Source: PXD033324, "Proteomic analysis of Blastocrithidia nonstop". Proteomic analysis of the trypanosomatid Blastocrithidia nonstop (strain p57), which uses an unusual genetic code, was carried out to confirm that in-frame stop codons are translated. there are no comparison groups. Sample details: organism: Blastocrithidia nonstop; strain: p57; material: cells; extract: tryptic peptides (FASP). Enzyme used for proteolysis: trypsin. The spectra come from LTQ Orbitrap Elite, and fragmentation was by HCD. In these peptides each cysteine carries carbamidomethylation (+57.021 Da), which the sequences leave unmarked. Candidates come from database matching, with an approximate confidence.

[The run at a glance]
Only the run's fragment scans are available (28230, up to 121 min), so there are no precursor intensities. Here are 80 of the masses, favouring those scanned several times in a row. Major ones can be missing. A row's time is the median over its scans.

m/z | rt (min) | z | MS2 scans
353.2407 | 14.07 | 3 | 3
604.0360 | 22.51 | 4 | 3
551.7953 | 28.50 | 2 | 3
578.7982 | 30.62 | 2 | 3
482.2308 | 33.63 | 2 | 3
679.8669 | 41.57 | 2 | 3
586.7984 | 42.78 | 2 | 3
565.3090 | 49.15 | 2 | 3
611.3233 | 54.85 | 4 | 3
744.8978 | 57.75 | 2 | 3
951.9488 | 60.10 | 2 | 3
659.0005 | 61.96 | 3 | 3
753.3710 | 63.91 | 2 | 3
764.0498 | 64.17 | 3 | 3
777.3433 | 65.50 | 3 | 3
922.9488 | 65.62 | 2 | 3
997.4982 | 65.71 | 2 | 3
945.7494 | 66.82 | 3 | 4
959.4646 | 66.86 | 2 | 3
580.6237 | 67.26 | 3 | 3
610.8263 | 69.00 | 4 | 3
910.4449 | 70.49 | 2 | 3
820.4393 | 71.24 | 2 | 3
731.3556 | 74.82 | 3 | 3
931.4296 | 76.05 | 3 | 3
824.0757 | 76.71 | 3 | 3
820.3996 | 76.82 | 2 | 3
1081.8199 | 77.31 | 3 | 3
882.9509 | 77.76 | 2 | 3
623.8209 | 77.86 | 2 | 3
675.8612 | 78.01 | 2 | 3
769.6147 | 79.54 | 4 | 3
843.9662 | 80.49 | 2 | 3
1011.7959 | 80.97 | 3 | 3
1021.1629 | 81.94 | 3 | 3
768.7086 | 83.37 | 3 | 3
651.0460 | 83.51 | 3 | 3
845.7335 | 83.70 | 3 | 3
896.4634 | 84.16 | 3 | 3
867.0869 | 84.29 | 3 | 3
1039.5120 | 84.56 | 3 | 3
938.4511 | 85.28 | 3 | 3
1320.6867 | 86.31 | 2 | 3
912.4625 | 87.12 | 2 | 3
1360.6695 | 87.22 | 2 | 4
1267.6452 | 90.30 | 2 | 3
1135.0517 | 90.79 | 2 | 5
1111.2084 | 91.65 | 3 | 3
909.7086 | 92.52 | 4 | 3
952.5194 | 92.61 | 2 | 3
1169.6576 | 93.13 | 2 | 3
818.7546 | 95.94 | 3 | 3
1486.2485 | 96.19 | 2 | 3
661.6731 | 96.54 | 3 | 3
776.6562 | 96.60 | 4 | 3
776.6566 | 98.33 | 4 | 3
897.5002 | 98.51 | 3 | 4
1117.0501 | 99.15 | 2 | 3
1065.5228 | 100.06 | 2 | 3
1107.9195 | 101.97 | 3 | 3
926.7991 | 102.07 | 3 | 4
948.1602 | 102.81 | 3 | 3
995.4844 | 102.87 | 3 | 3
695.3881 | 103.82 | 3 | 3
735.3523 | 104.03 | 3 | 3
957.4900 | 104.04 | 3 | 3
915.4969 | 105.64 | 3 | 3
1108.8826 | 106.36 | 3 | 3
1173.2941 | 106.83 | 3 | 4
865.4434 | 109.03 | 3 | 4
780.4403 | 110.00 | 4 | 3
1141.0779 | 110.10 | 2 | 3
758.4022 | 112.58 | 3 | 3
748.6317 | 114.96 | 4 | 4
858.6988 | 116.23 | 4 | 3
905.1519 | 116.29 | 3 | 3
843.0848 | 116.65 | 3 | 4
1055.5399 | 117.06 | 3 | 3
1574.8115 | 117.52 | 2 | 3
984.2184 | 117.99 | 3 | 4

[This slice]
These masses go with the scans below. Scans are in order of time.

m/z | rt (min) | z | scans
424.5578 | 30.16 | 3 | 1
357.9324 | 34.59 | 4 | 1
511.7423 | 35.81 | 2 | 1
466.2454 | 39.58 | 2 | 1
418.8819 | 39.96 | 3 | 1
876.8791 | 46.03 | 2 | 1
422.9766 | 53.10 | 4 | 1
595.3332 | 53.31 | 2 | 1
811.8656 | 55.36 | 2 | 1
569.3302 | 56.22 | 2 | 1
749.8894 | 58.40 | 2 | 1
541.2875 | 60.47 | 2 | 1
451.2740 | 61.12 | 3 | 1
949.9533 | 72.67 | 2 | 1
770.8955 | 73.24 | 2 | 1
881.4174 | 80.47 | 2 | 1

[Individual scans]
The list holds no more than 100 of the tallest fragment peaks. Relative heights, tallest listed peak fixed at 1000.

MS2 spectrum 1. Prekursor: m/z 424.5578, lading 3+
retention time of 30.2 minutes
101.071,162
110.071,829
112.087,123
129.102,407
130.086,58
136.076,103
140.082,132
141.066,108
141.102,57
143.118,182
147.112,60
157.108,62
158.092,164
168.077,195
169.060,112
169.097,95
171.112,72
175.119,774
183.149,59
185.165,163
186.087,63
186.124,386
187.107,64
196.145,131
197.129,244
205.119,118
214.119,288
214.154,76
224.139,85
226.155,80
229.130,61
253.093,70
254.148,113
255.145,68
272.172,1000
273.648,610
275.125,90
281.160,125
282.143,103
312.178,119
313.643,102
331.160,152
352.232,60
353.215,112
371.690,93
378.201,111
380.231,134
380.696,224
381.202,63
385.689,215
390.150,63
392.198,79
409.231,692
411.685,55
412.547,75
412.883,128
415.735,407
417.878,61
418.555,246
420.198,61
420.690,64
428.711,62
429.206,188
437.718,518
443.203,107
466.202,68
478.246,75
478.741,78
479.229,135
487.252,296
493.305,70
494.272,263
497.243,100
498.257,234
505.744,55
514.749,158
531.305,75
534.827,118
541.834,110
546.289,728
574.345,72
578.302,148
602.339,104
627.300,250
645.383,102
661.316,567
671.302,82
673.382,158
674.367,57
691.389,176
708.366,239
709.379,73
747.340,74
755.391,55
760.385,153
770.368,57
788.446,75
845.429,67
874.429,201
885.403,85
Proposed peptide: QGLVNVDHHPR
Estimated probability: 99%
Fragment ions:
- 175.119: y(1)
- 272.172: y(2)
- 409.231: y(3)
- 205.119: y(3)++
- 546.289: y(4)
- 273.648: y(4)++
- 661.316: y(5)
- 331.160: y(5)++
- 760.385: y(6)
- 380.696: y(6)++
- 874.429: y(7)
- 437.718: y(7)++
- 487.252: y(8)++
- 186.087: b(2)
- 157.108: y(1)-H2O
- 255.145: y(2)-NH3
- 371.690: y(6)-H2O++
- 428.711: y(7)-H2O++
- 429.206: y(7)-NH3++
- 478.246: y(8)-H2O++
- 478.741: y(8)-NH3++
- 168.077: b(2)-H2O
- 169.060: b(2)-NH3
- 281.160: b(3)-H2O
- 282.143: b(3)-NH3
- 380.231: b(4)-H2O
- 494.272: b(5)-H2O
- 708.366: b(7)-H2O
- 845.429: b(8)-H2O
- 101.071: a(1)
- 158.092: a(2)
- 418.555: parent-H2O+++
- 143.118: GL-CO internal
- 171.112: GL internal
- 186.124: VN-CO internal
- 214.119: VN internal
- 253.093: DH internal
- 275.125: HH internal
- 390.150: DHH internal
- 466.202: NVDH internal
- 110.071: imm(H)
- 112.087: imm(R-NH3)

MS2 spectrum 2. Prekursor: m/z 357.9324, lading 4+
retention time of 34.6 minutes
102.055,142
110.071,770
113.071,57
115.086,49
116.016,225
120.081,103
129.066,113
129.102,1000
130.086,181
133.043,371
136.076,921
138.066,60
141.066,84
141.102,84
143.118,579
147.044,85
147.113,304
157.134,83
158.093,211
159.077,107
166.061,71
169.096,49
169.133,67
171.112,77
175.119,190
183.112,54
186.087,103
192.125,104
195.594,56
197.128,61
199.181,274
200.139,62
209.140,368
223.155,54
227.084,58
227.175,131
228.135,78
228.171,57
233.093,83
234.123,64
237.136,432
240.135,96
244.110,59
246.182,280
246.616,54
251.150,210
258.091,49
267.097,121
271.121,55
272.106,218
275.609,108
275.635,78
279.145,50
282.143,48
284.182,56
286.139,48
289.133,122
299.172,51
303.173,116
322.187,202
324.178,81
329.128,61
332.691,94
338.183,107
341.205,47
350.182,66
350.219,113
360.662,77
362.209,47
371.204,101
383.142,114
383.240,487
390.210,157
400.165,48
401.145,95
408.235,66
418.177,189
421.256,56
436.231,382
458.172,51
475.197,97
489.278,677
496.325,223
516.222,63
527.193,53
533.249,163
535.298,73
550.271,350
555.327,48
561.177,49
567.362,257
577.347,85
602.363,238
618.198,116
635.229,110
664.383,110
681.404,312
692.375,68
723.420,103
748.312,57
Proposed peptide: CKECGINALHVK
Estimated probability: 99%
Fragment ions:
- 147.113: y(1)
- 246.182: y(2)
- 383.240: y(3)
- 192.125: y(3)++
- 496.325: y(4)
- 567.362: y(5)
- 284.182: y(5)++
- 681.404: y(6)
- 341.205: y(6)++
- 289.133: b(2)
- 418.177: b(3)
- 635.229: b(5)
- 748.312: b(6)
- 129.102: y(1)-H2O
- 130.086: y(1)-NH3
- 228.171: y(2)-H2O
- 664.383: y(6)-NH3
- 332.691: y(6)-NH3++
- 271.121: b(2)-H2O
- 272.106: b(2)-NH3
- 400.165: b(3)-H2O
- 401.145: b(3)-NH3
- 561.177: b(4)-NH3
- 618.198: b(5)-NH3
- 133.043: a(1)
- 299.172: INA internal
- 322.187: ALH internal
- 350.219: LHV internal
- 421.256: ALHV internal
- 436.231: NALH internal
- 475.197: KECG internal
- 102.055: imm(E)
- 110.071: imm(H)

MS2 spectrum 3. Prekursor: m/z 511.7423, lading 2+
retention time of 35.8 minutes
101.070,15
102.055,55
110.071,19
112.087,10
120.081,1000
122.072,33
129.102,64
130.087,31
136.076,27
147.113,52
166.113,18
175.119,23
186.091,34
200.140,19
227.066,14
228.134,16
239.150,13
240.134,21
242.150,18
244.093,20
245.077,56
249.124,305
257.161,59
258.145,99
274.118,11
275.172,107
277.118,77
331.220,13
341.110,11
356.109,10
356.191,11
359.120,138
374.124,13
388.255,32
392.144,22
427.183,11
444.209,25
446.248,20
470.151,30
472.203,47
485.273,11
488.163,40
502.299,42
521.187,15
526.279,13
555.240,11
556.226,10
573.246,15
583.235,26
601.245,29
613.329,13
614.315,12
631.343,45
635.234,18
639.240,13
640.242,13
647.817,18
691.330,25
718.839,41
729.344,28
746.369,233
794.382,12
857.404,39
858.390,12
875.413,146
Proposed peptide: FEDENIQK
Estimated probability: 99%
Fragment ions:
- 147.113: y(1)
- 275.172: y(2)
- 388.255: y(3)
- 502.299: y(4)
- 631.343: y(5)
- 746.369: y(6)
- 875.413: y(7)
- 277.118: b(2)
- 392.144: b(3)
- 521.187: b(4)
- 635.234: b(5)
- 129.102: y(1)-H2O
- 130.087: y(1)-NH3
- 257.161: y(2)-H2O
- 258.145: y(2)-NH3
- 485.273: y(4)-NH3
- 613.329: y(5)-H2O
- 614.315: y(5)-NH3
- 729.344: y(6)-NH3
- 857.404: y(7)-H2O
- 858.390: y(7)-NH3
- 249.124: a(2)
- 200.140: NI-CO internal
- 227.066: ED-H2O internal
- 228.134: NI internal
- 242.150: IQ internal
- 244.093: EN internal
- 245.077: ED internal
- 341.110: DEN-H2O internal
- 356.191: NIQ internal
- 359.120: DEN internal
- 472.203: DENI internal
- 488.163: EDEN internal
- 101.070: imm(Q)
- 102.055: imm(E)
- 120.081: imm(F)

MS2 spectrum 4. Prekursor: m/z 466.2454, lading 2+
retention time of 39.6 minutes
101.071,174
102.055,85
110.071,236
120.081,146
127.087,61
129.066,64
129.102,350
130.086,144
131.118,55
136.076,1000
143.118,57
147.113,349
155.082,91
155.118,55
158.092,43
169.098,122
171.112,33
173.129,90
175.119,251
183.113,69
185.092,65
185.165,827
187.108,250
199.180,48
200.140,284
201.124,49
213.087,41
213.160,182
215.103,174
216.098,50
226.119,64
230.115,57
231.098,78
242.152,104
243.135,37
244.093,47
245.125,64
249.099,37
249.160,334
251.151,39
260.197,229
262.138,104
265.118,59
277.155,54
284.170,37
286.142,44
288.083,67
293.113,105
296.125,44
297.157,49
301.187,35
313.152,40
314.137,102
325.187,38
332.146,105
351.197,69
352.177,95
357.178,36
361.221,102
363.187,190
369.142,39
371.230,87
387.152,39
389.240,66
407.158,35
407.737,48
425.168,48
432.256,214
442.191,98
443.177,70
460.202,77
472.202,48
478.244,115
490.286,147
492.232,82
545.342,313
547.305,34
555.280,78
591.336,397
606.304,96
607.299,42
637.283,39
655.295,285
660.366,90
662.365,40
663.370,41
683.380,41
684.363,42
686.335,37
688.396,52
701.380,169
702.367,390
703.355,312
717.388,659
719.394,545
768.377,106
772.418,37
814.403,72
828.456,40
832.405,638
Proposed peptide: VDGDLAVSR
Estimated probability: 99%
Fragment ions:
- 175.119: y(1)
- 361.221: y(3)
- 432.256: y(4)
- 545.342: y(5)
- 660.366: y(6)
- 717.388: y(7)
- 832.405: y(8)
- 215.103: b(2)
- 387.152: b(4)
- 158.092: y(1)-NH3
- 245.125: y(2)-NH3
- 814.403: y(8)-H2O
- 369.142: b(4)-H2O
- 187.108: a(2)
- 286.142: GDL internal
- 288.083: DGD internal
- 357.178: GDLA internal
- 371.230: LAVS internal

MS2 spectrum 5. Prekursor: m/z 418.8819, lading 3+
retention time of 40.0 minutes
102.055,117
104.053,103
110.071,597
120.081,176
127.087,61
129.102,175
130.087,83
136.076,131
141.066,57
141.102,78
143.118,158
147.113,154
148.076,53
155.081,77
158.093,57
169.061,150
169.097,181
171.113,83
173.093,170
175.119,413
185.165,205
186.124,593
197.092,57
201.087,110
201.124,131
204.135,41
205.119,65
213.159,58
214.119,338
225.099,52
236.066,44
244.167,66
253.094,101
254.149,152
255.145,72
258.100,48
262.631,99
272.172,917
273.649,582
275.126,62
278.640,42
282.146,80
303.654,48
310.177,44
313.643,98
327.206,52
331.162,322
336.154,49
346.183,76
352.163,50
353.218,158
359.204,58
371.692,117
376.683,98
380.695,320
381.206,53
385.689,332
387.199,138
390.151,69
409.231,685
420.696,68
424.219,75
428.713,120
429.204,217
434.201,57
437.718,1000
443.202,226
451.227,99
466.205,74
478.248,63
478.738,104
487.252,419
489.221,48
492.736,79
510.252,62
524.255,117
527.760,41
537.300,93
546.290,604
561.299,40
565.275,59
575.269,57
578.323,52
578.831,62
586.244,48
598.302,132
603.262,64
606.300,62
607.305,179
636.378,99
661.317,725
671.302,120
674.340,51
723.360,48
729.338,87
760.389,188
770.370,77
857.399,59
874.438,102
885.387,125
Compared with scan 1, the neutral mass is about 17.03 Da lighter. Recurring here: scan 1's y(4), y(4)++, y(5), y(5)++, y(6), y(6)++, y(7)++ and y(8)++. Shifted by that mass: scan 1's b(2) to 169.061.
Proposed peptide: [Gln->pyro-Glu]-QGLVNVDHHPR
Estimated probability: 99%
Fragment ions:
- 175.119: y(1)
- 272.172: y(2)
- 409.231: y(3)
- 205.119: y(3)++
- 546.290: y(4)
- 273.649: y(4)++
- 661.317: y(5)
- 331.162: y(5)++
- 760.389: y(6)
- 380.695: y(6)++
- 437.718: y(7)++
- 487.252: y(8)++
- 169.061: b(2)
- 282.146: b(3)
- 158.093: y(1)-NH3
- 255.145: y(2)-NH3
- 371.692: y(6)-H2O++
- 857.399: y(7)-NH3
- 428.713: y(7)-H2O++
- 429.204: y(7)-NH3++
- 478.248: y(8)-H2O++
- 478.738: y(8)-NH3++
- 141.066: a(2)
- 254.149: a(3)
- 143.118: GL-CO internal
- 171.113: GL internal
- 185.165: LV-CO internal
- 186.124: VN-CO internal
- 213.159: LV internal
- 214.119: VN internal
- 225.099: DH-CO internal
- 253.094: DH internal
- 275.126: HH internal
- 352.163: VDH internal
- 390.151: DHH internal
- 466.205: NVDH internal
- 489.221: VDHH internal
- 110.071: imm(H)

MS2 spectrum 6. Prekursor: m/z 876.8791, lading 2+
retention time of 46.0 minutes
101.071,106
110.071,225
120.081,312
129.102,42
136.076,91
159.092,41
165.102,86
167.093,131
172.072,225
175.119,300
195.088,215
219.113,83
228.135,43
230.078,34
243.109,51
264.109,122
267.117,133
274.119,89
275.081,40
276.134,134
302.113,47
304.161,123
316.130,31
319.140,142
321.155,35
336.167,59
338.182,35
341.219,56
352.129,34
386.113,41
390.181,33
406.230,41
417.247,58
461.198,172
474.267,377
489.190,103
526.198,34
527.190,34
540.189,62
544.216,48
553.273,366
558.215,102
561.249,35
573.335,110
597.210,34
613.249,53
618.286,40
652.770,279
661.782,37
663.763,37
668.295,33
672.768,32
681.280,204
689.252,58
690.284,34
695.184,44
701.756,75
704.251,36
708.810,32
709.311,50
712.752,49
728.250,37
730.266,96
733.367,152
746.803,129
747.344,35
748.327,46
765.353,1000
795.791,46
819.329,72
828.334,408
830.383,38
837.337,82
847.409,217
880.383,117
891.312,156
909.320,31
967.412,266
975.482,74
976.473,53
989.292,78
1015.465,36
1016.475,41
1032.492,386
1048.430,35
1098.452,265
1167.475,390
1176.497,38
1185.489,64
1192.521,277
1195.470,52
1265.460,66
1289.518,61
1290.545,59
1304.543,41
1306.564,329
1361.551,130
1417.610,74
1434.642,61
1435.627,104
Proposed peptide: GNFQNCGQNCVGLER
Estimated probability: 99%
Fragment ions:
- 175.119: y(1)
- 304.161: y(2)
- 417.247: y(3)
- 474.267: y(4)
- 573.335: y(5)
- 733.367: y(6)
- 847.409: y(7)
- 1032.492: y(9)
- 1192.521: y(10)
- 1306.564: y(11)
- 172.072: b(2)
- 319.140: b(3)
- 830.383: y(7)-NH3
- 1015.465: y(9)-NH3
- 708.810: y(12)-H2O++
- 302.113: b(3)-NH3
- 544.216: b(5)-NH3
- 704.251: b(6)-NH3
- 390.181: NFQ internal
- 101.071: imm(Q)
- 120.081: imm(F)
- 709.311: y(12)-H2O++ isotope
- 1016.475: y(9)-NH3 isotope

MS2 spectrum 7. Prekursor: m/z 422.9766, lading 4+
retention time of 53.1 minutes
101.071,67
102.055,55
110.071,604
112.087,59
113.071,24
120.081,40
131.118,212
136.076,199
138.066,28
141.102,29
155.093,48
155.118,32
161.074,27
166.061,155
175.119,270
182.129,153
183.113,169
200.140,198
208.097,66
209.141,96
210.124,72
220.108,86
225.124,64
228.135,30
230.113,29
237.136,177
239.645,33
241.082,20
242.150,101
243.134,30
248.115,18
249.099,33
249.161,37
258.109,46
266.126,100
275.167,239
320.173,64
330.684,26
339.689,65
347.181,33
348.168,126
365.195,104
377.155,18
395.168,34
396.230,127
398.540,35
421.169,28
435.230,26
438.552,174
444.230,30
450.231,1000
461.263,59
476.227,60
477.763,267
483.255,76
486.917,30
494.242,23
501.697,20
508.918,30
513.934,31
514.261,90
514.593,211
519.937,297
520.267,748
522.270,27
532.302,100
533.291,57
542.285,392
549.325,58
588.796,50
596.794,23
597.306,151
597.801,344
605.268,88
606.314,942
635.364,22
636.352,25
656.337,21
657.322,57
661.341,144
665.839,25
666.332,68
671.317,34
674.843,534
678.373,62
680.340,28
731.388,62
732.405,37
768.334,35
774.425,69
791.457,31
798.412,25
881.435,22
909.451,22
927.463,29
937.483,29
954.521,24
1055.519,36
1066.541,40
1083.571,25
Proposed peptide: LQVHQEYLEAFRR
Estimated probability: 99%
Fragment ions:
- 175.119: y(1)
- 549.325: y(4)
- 275.167: y(4)++
- 678.373: y(5)
- 339.689: y(5)++
- 791.457: y(6)
- 396.230: y(6)++
- 954.521: y(7)
- 477.763: y(7)++
- 1083.571: y(8)
- 542.285: y(8)++
- 674.843: y(10)++
- 450.231: y(10)+++
- 483.255: y(11)+++
- 242.150: b(2)
- 239.645: b(4)++
- 606.314: b(10)++
- 461.263: y(3)-NH3
- 532.302: y(4)-NH3
- 661.341: y(5)-NH3
- 330.684: y(5)-H2O++
- 774.425: y(6)-NH3
- 937.483: y(7)-NH3
- 1066.541: y(8)-NH3
- 665.839: y(10)-H2O++
- 666.332: y(10)-NH3++
- 225.124: b(2)-NH3
- 597.306: b(10)-H2O++
- 597.801: b(10)-NH3++
- 200.140: QV-CO internal
- 209.141: VH-CO internal
- 228.135: QV internal
- 230.113: QE-CO internal
- 237.136: VH internal
- 243.134: LE internal
- 258.109: QE internal
- 266.126: HQ internal
- 365.195: QVH internal
- 395.168: HQE internal
- 101.071: imm(Q)
- 102.055: imm(E)
- 110.071: imm(H)
- 112.087: imm(R-NH3)
- 120.081: imm(F)
- 136.076: imm(Y)

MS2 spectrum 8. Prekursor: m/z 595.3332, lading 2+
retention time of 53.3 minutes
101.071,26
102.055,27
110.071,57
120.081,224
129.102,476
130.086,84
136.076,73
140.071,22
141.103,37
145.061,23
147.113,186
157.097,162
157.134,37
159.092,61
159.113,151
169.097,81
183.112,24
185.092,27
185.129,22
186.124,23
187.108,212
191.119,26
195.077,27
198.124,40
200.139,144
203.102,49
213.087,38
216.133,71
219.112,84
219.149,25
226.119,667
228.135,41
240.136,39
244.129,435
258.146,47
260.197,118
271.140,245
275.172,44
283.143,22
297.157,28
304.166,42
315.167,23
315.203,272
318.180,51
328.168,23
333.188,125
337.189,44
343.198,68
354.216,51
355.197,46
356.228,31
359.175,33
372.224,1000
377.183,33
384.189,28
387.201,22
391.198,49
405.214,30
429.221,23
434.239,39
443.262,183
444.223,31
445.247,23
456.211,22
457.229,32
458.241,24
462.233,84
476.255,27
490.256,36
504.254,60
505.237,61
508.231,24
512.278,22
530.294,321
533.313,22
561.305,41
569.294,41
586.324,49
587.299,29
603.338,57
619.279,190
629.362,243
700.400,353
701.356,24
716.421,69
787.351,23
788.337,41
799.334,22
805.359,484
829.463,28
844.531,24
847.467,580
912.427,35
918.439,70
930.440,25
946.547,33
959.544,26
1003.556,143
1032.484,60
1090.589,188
Proposed peptide: VSGVFAVSAPQK
Estimated probability: 99%
Fragment ions:
- 147.113: y(1)
- 275.172: y(2)
- 372.224: y(3)
- 443.262: y(4)
- 530.294: y(5)
- 629.362: y(6)
- 700.400: y(7)
- 847.467: y(8)
- 1003.556: y(10)
- 1090.589: y(11)
- 187.108: b(2)
- 244.129: b(3)
- 343.198: b(4)
- 561.305: b(6)
- 129.102: y(1)-H2O
- 130.086: y(1)-NH3
- 258.146: y(2)-NH3
- 354.216: y(3)-H2O
- 355.197: y(3)-NH3
- 512.278: y(5)-H2O
- 829.463: y(8)-H2O
- 169.097: b(2)-H2O
- 226.119: b(3)-H2O
- 159.113: a(2)
- 216.133: a(3)
- 315.203: a(4)
- 586.324: parent-H2O++
- 145.061: SG internal
- 157.097: GV internal
- 191.119: FA-CO internal
- 219.112: FA internal
- 297.157: APQ internal
- 304.166: GVF internal
- 318.180: VFA internal
- 384.189: SAPQ internal
- 391.198: SGVF internal
- 405.214: FAVS internal
- 101.071: imm(Q)
- 120.081: imm(F)

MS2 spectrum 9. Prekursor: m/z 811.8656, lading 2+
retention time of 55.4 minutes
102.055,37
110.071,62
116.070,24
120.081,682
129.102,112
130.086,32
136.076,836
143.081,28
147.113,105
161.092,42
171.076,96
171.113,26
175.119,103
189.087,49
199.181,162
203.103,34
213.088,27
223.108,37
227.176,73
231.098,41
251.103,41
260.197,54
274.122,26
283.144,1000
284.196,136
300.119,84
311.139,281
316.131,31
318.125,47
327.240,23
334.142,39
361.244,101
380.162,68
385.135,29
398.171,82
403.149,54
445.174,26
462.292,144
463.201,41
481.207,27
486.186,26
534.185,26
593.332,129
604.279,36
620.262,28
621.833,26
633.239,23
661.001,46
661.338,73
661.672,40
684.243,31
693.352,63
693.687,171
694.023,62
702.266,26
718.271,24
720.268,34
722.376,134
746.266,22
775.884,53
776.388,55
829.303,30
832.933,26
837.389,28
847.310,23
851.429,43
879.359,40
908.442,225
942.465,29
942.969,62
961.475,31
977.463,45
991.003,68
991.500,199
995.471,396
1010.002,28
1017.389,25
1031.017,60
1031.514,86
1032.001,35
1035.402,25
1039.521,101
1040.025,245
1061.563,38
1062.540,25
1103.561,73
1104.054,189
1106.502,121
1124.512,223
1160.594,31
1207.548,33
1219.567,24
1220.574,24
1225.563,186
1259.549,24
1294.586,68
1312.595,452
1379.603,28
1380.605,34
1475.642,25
Proposed peptide: FYSTESGEEMTTLK
Estimated probability: 99%
Fragment ions:
- 147.113: y(1)
- 260.197: y(2)
- 361.244: y(3)
- 462.292: y(4)
- 593.332: y(5)
- 722.376: y(6)
- 908.442: y(8)
- 995.471: y(9)
- 1124.512: y(10)
- 1225.563: y(11)
- 1312.595: y(12)
- 311.139: b(2)
- 398.171: b(3)
- 129.102: y(1)-H2O
- 130.086: y(1)-NH3
- 977.463: y(9)-H2O
- 1106.502: y(10)-H2O
- 1207.548: y(11)-H2O
- 604.279: y(11)-H2O++
- 1294.586: y(12)-H2O
- 380.162: b(3)-H2O
- 481.207: b(4)-H2O
- 283.144: a(2)
- 161.092: ST-CO internal
- 171.076: ST-H2O internal
- 189.087: ST internal
- 203.103: TT internal
- 213.088: TE-H2O internal
- 223.108: YS-CO internal
- 231.098: TE internal
- 251.103: YS internal
- 316.131: MTT-H2O internal
- 334.142: MTT internal
- 403.149: ESGE internal
- 102.055: imm(E)
- 120.081: imm(F)
- 136.076: imm(Y)

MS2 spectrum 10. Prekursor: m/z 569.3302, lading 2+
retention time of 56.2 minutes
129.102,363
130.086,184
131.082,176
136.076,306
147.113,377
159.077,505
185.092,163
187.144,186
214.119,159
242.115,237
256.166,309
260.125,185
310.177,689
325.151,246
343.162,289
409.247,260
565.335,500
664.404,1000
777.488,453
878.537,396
Proposed peptide: TGTTIVGVVYK
Estimated probability: 99%
Fragment ions:
- 147.113: y(1)
- 310.177: y(2)
- 409.247: y(3)
- 565.335: y(5)
- 664.404: y(6)
- 777.488: y(7)
- 878.537: y(8)
- 159.077: b(2)
- 260.125: b(3)
- 129.102: y(1)-H2O
- 130.086: y(1)-NH3
- 242.115: b(3)-H2O
- 343.162: b(4)-H2O
- 131.082: a(2)
- 256.166: VGV internal
- 136.076: imm(Y)

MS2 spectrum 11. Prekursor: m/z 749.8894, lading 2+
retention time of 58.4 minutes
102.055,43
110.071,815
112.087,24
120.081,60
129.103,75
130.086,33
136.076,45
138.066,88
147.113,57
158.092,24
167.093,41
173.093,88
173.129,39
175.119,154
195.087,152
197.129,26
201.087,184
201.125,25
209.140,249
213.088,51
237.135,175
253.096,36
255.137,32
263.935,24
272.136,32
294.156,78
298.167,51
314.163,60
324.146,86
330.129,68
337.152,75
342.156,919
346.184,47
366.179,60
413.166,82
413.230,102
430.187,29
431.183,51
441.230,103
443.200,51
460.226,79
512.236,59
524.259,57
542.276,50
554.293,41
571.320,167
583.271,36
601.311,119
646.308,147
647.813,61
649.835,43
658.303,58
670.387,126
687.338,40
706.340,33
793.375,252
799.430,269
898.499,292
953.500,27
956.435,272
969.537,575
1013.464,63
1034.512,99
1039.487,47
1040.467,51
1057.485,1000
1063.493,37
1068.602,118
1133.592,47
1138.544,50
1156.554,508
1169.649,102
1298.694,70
Proposed peptide: AEETVAVEVPVAER
Estimated probability: 99%
Fragment ions:
- 175.119: y(1)
- 571.320: y(5)
- 670.387: y(6)
- 799.430: y(7)
- 898.499: y(8)
- 969.537: y(9)
- 1068.602: y(10)
- 1169.649: y(11)
- 1298.694: y(12)
- 201.087: b(2)
- 330.129: b(3)
- 158.092: y(1)-NH3
- 554.293: y(5)-NH3
- 413.166: b(4)-H2O
- 512.236: b(5)-H2O
- 583.271: b(6)-H2O
- 173.093: a(2)
- 102.055: imm(E)
- 112.087: imm(R-NH3)

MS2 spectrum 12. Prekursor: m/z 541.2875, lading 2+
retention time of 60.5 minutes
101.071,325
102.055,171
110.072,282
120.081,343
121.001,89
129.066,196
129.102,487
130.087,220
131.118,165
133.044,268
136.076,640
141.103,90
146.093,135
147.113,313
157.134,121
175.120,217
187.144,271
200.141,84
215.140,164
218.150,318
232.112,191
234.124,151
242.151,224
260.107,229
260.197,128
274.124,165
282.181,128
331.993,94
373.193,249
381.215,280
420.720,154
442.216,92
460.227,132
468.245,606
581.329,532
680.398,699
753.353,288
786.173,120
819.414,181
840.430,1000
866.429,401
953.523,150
Proposed peptide: GALCVLSYAK
Estimated probability: 99%
Fragment ions:
- 147.113: y(1)
- 218.150: y(2)
- 381.215: y(3)
- 468.245: y(4)
- 581.329: y(5)
- 680.398: y(6)
- 840.430: y(7)
- 420.720: y(7)++
- 953.523: y(8)
- 129.066: b(2)
- 242.151: b(3)
- 129.102: y(1)-H2O
- 130.087: y(1)-NH3
- 200.141: y(2)-H2O
- 101.071: a(2)
- 232.112: CV-CO internal
- 260.107: CV internal
- 274.124: LC internal
- 373.193: LCV internal
- 460.227: CVLS internal
- 133.044: imm(C(cam))
- 136.076: imm(Y)

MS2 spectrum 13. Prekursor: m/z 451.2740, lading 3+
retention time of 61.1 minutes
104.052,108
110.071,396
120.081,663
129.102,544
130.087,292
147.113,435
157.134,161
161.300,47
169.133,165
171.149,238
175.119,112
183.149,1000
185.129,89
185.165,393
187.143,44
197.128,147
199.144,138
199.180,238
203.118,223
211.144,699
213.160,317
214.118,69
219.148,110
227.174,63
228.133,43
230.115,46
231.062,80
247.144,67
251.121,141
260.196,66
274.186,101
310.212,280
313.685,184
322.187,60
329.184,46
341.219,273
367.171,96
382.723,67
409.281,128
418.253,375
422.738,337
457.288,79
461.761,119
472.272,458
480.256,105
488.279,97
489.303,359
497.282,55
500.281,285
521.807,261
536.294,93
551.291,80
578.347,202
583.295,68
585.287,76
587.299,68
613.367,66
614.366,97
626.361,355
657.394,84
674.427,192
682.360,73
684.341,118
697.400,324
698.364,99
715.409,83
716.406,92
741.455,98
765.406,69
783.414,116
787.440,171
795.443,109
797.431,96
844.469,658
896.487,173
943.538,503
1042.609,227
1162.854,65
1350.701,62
Proposed peptide: VPLVVFAHGTALK
Estimated probability: 99%
Fragment ions:
- 147.113: y(1)
- 260.196: y(2)
- 489.303: y(5)
- 626.361: y(6)
- 313.685: y(6)++
- 697.400: y(7)
- 844.469: y(8)
- 422.738: y(8)++
- 943.538: y(9)
- 472.272: y(9)++
- 1042.609: y(10)
- 521.807: y(10)++
- 578.347: y(11)++
- 418.253: y(12)+++
- 197.128: b(2)
- 310.212: b(3)
- 409.281: b(4)
- 129.102: y(1)-H2O
- 130.087: y(1)-NH3
- 169.133: a(2)
- 157.134: AL-CO internal
- 171.149: VV-CO internal
- 183.149: PL-CO internal
- 185.129: AL internal
- 185.165: LV-CO internal
- 199.144: VV internal
- 211.144: PL internal
- 213.160: LV internal
- 219.148: VF-CO internal
- 230.115: GTA internal
- 247.144: VF internal
- 367.171: AHGT internal
- 110.071: imm(H)
- 120.081: imm(F)

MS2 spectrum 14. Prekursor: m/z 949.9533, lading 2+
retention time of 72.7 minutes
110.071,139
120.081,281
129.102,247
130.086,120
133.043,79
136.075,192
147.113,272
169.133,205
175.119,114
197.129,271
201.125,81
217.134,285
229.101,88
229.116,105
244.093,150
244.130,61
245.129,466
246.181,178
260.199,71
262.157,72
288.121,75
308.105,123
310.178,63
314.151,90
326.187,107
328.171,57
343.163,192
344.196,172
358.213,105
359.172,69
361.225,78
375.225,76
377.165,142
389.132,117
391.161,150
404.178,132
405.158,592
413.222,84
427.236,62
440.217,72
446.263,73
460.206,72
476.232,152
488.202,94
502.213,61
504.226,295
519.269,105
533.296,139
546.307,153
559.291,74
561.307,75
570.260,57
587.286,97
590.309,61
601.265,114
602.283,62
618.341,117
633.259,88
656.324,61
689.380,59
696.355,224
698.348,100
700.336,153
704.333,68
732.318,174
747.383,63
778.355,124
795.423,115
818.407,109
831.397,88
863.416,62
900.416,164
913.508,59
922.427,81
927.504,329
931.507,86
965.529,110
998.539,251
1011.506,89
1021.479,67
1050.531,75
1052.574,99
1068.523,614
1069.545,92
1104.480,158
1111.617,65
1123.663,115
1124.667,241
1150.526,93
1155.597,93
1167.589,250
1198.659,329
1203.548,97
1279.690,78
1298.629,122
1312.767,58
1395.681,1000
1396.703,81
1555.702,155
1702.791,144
Proposed peptide: VPFCPMVGSEVYSAEVK
Estimated probability: 99%
Fragment ions:
- 147.113: y(1)
- 246.181: y(2)
- 375.225: y(3)
- 446.263: y(4)
- 533.296: y(5)
- 696.355: y(6)
- 795.423: y(7)
- 1011.506: y(9)
- 1068.523: y(10)
- 1167.589: y(11)
- 1298.629: y(12)
- 1395.681: y(13)
- 698.348: y(13)++
- 1555.702: y(14)
- 778.355: y(14)++
- 1702.791: y(15)
- 900.416: y(16)++
- 197.129: b(2)
- 344.196: b(3)
- 504.226: b(4)
- 732.318: b(6)
- 831.397: b(7)
- 1104.480: b(10)
- 1203.548: b(11)
- 129.102: y(1)-H2O
- 130.086: y(1)-NH3
- 1050.531: y(10)-H2O
- 326.187: b(3)-H2O
- 169.133: a(2)
- 476.232: a(4)
- 201.125: EV-CO internal
- 217.134: PF-CO internal
- 229.101: PM internal
- 229.116: EV internal
- 244.130: VGS internal
- 245.129: PF internal
- 288.121: SAE internal
- 308.105: FC internal
- 328.171: PMV internal
- 389.132: CPM internal
- 405.158: PFC internal
- 488.202: CPMV internal
- 502.213: PFCP internal
- 601.265: PMVGSE internal
- 120.081: imm(F)
- 133.043: imm(C(cam))
- 136.075: imm(Y)

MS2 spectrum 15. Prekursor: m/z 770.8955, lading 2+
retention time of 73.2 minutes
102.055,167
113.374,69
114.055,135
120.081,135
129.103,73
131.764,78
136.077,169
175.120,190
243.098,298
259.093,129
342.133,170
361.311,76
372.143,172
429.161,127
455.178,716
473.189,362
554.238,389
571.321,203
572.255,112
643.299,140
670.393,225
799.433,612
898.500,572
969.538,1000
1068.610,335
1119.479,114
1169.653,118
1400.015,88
Compared with scan 11, the neutral mass is about 42.01 Da heavier. Shared peaks include scan 11's y(1), y(5), y(6), y(7), y(8), y(9), y(10) and y(11). Moved by the same mass: that scan's b(2) to 243.098, b(3) to 372.143.
Proposed peptide: [Acetyl]-AEETVAVEVPVAER
Estimated probability: 99%
Fragment ions:
- 175.120: y(1)
- 571.321: y(5)
- 670.393: y(6)
- 799.433: y(7)
- 898.500: y(8)
- 969.538: y(9)
- 1068.610: y(10)
- 1169.653: y(11)
- 114.055: b(1)
- 243.098: b(2)
- 372.143: b(3)
- 473.189: b(4)
- 572.255: b(5)
- 643.299: b(6)
- 455.178: b(4)-H2O
- 259.093: EE internal
- 102.055: imm(E)

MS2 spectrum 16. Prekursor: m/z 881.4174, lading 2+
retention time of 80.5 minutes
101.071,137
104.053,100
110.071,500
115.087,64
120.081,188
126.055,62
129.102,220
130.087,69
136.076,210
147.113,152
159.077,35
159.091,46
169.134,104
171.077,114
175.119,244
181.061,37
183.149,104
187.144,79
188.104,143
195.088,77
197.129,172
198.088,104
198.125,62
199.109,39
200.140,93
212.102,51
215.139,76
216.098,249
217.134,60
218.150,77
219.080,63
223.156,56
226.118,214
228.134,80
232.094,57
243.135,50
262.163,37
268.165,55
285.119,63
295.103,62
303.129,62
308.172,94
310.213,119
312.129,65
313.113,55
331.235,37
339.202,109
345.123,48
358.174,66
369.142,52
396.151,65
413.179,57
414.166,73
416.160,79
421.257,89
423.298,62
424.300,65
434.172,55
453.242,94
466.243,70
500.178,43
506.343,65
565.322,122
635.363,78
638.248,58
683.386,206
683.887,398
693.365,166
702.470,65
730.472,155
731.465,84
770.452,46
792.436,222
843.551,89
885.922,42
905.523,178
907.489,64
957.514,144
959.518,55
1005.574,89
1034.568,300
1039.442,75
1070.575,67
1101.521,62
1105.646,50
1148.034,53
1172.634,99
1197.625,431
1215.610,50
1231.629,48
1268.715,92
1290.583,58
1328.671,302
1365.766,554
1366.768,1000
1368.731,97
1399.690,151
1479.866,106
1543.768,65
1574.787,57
Proposed peptide: MSGSAMYELVQVGSFR
Estimated probability: 99%
Fragment ions:
- 175.119: y(1)
- 466.243: y(4)
- 693.365: y(6)
- 792.436: y(7)
- 905.523: y(8)
- 1034.568: y(9)
- 1197.625: y(10)
- 1328.671: y(11)
- 1543.768: y(14)
- 219.080: b(2)
- 434.172: b(5)
- 345.123: b(4)-H2O
- 416.160: b(5)-H2O
- 198.088: GSA-H2O internal
- 216.098: GSA internal
- 232.094: SGS internal
- 303.129: SGSA internal
- 101.071: imm(Q)
- 104.053: imm(M)
- 120.081: imm(F)
- 136.076: imm(Y)

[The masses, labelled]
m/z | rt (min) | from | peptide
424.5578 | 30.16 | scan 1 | QGLVNVDHHPR
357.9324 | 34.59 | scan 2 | CKECGINALHVK
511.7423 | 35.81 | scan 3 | FEDENIQK
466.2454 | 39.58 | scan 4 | VDGDLAVSR
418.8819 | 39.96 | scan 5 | [Gln->pyro-Glu]-QGLVNVDHHPR
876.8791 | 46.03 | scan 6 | GNFQNCGQNCVGLER
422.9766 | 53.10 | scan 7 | LQVHQEYLEAFRR
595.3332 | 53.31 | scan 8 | VSGVFAVSAPQK
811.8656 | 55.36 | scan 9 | FYSTESGEEMTTLK
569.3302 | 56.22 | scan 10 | TGTTIVGVVYK
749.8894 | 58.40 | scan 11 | AEETVAVEVPVAER
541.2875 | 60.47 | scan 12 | GALCVLSYAK
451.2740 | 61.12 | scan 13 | VPLVVFAHGTALK
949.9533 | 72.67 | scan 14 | VPFCPMVGSEVYSAEVK
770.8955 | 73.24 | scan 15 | [Acetyl]-AEETVAVEVPVAER
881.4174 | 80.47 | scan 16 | MSGSAMYELVQVGSFR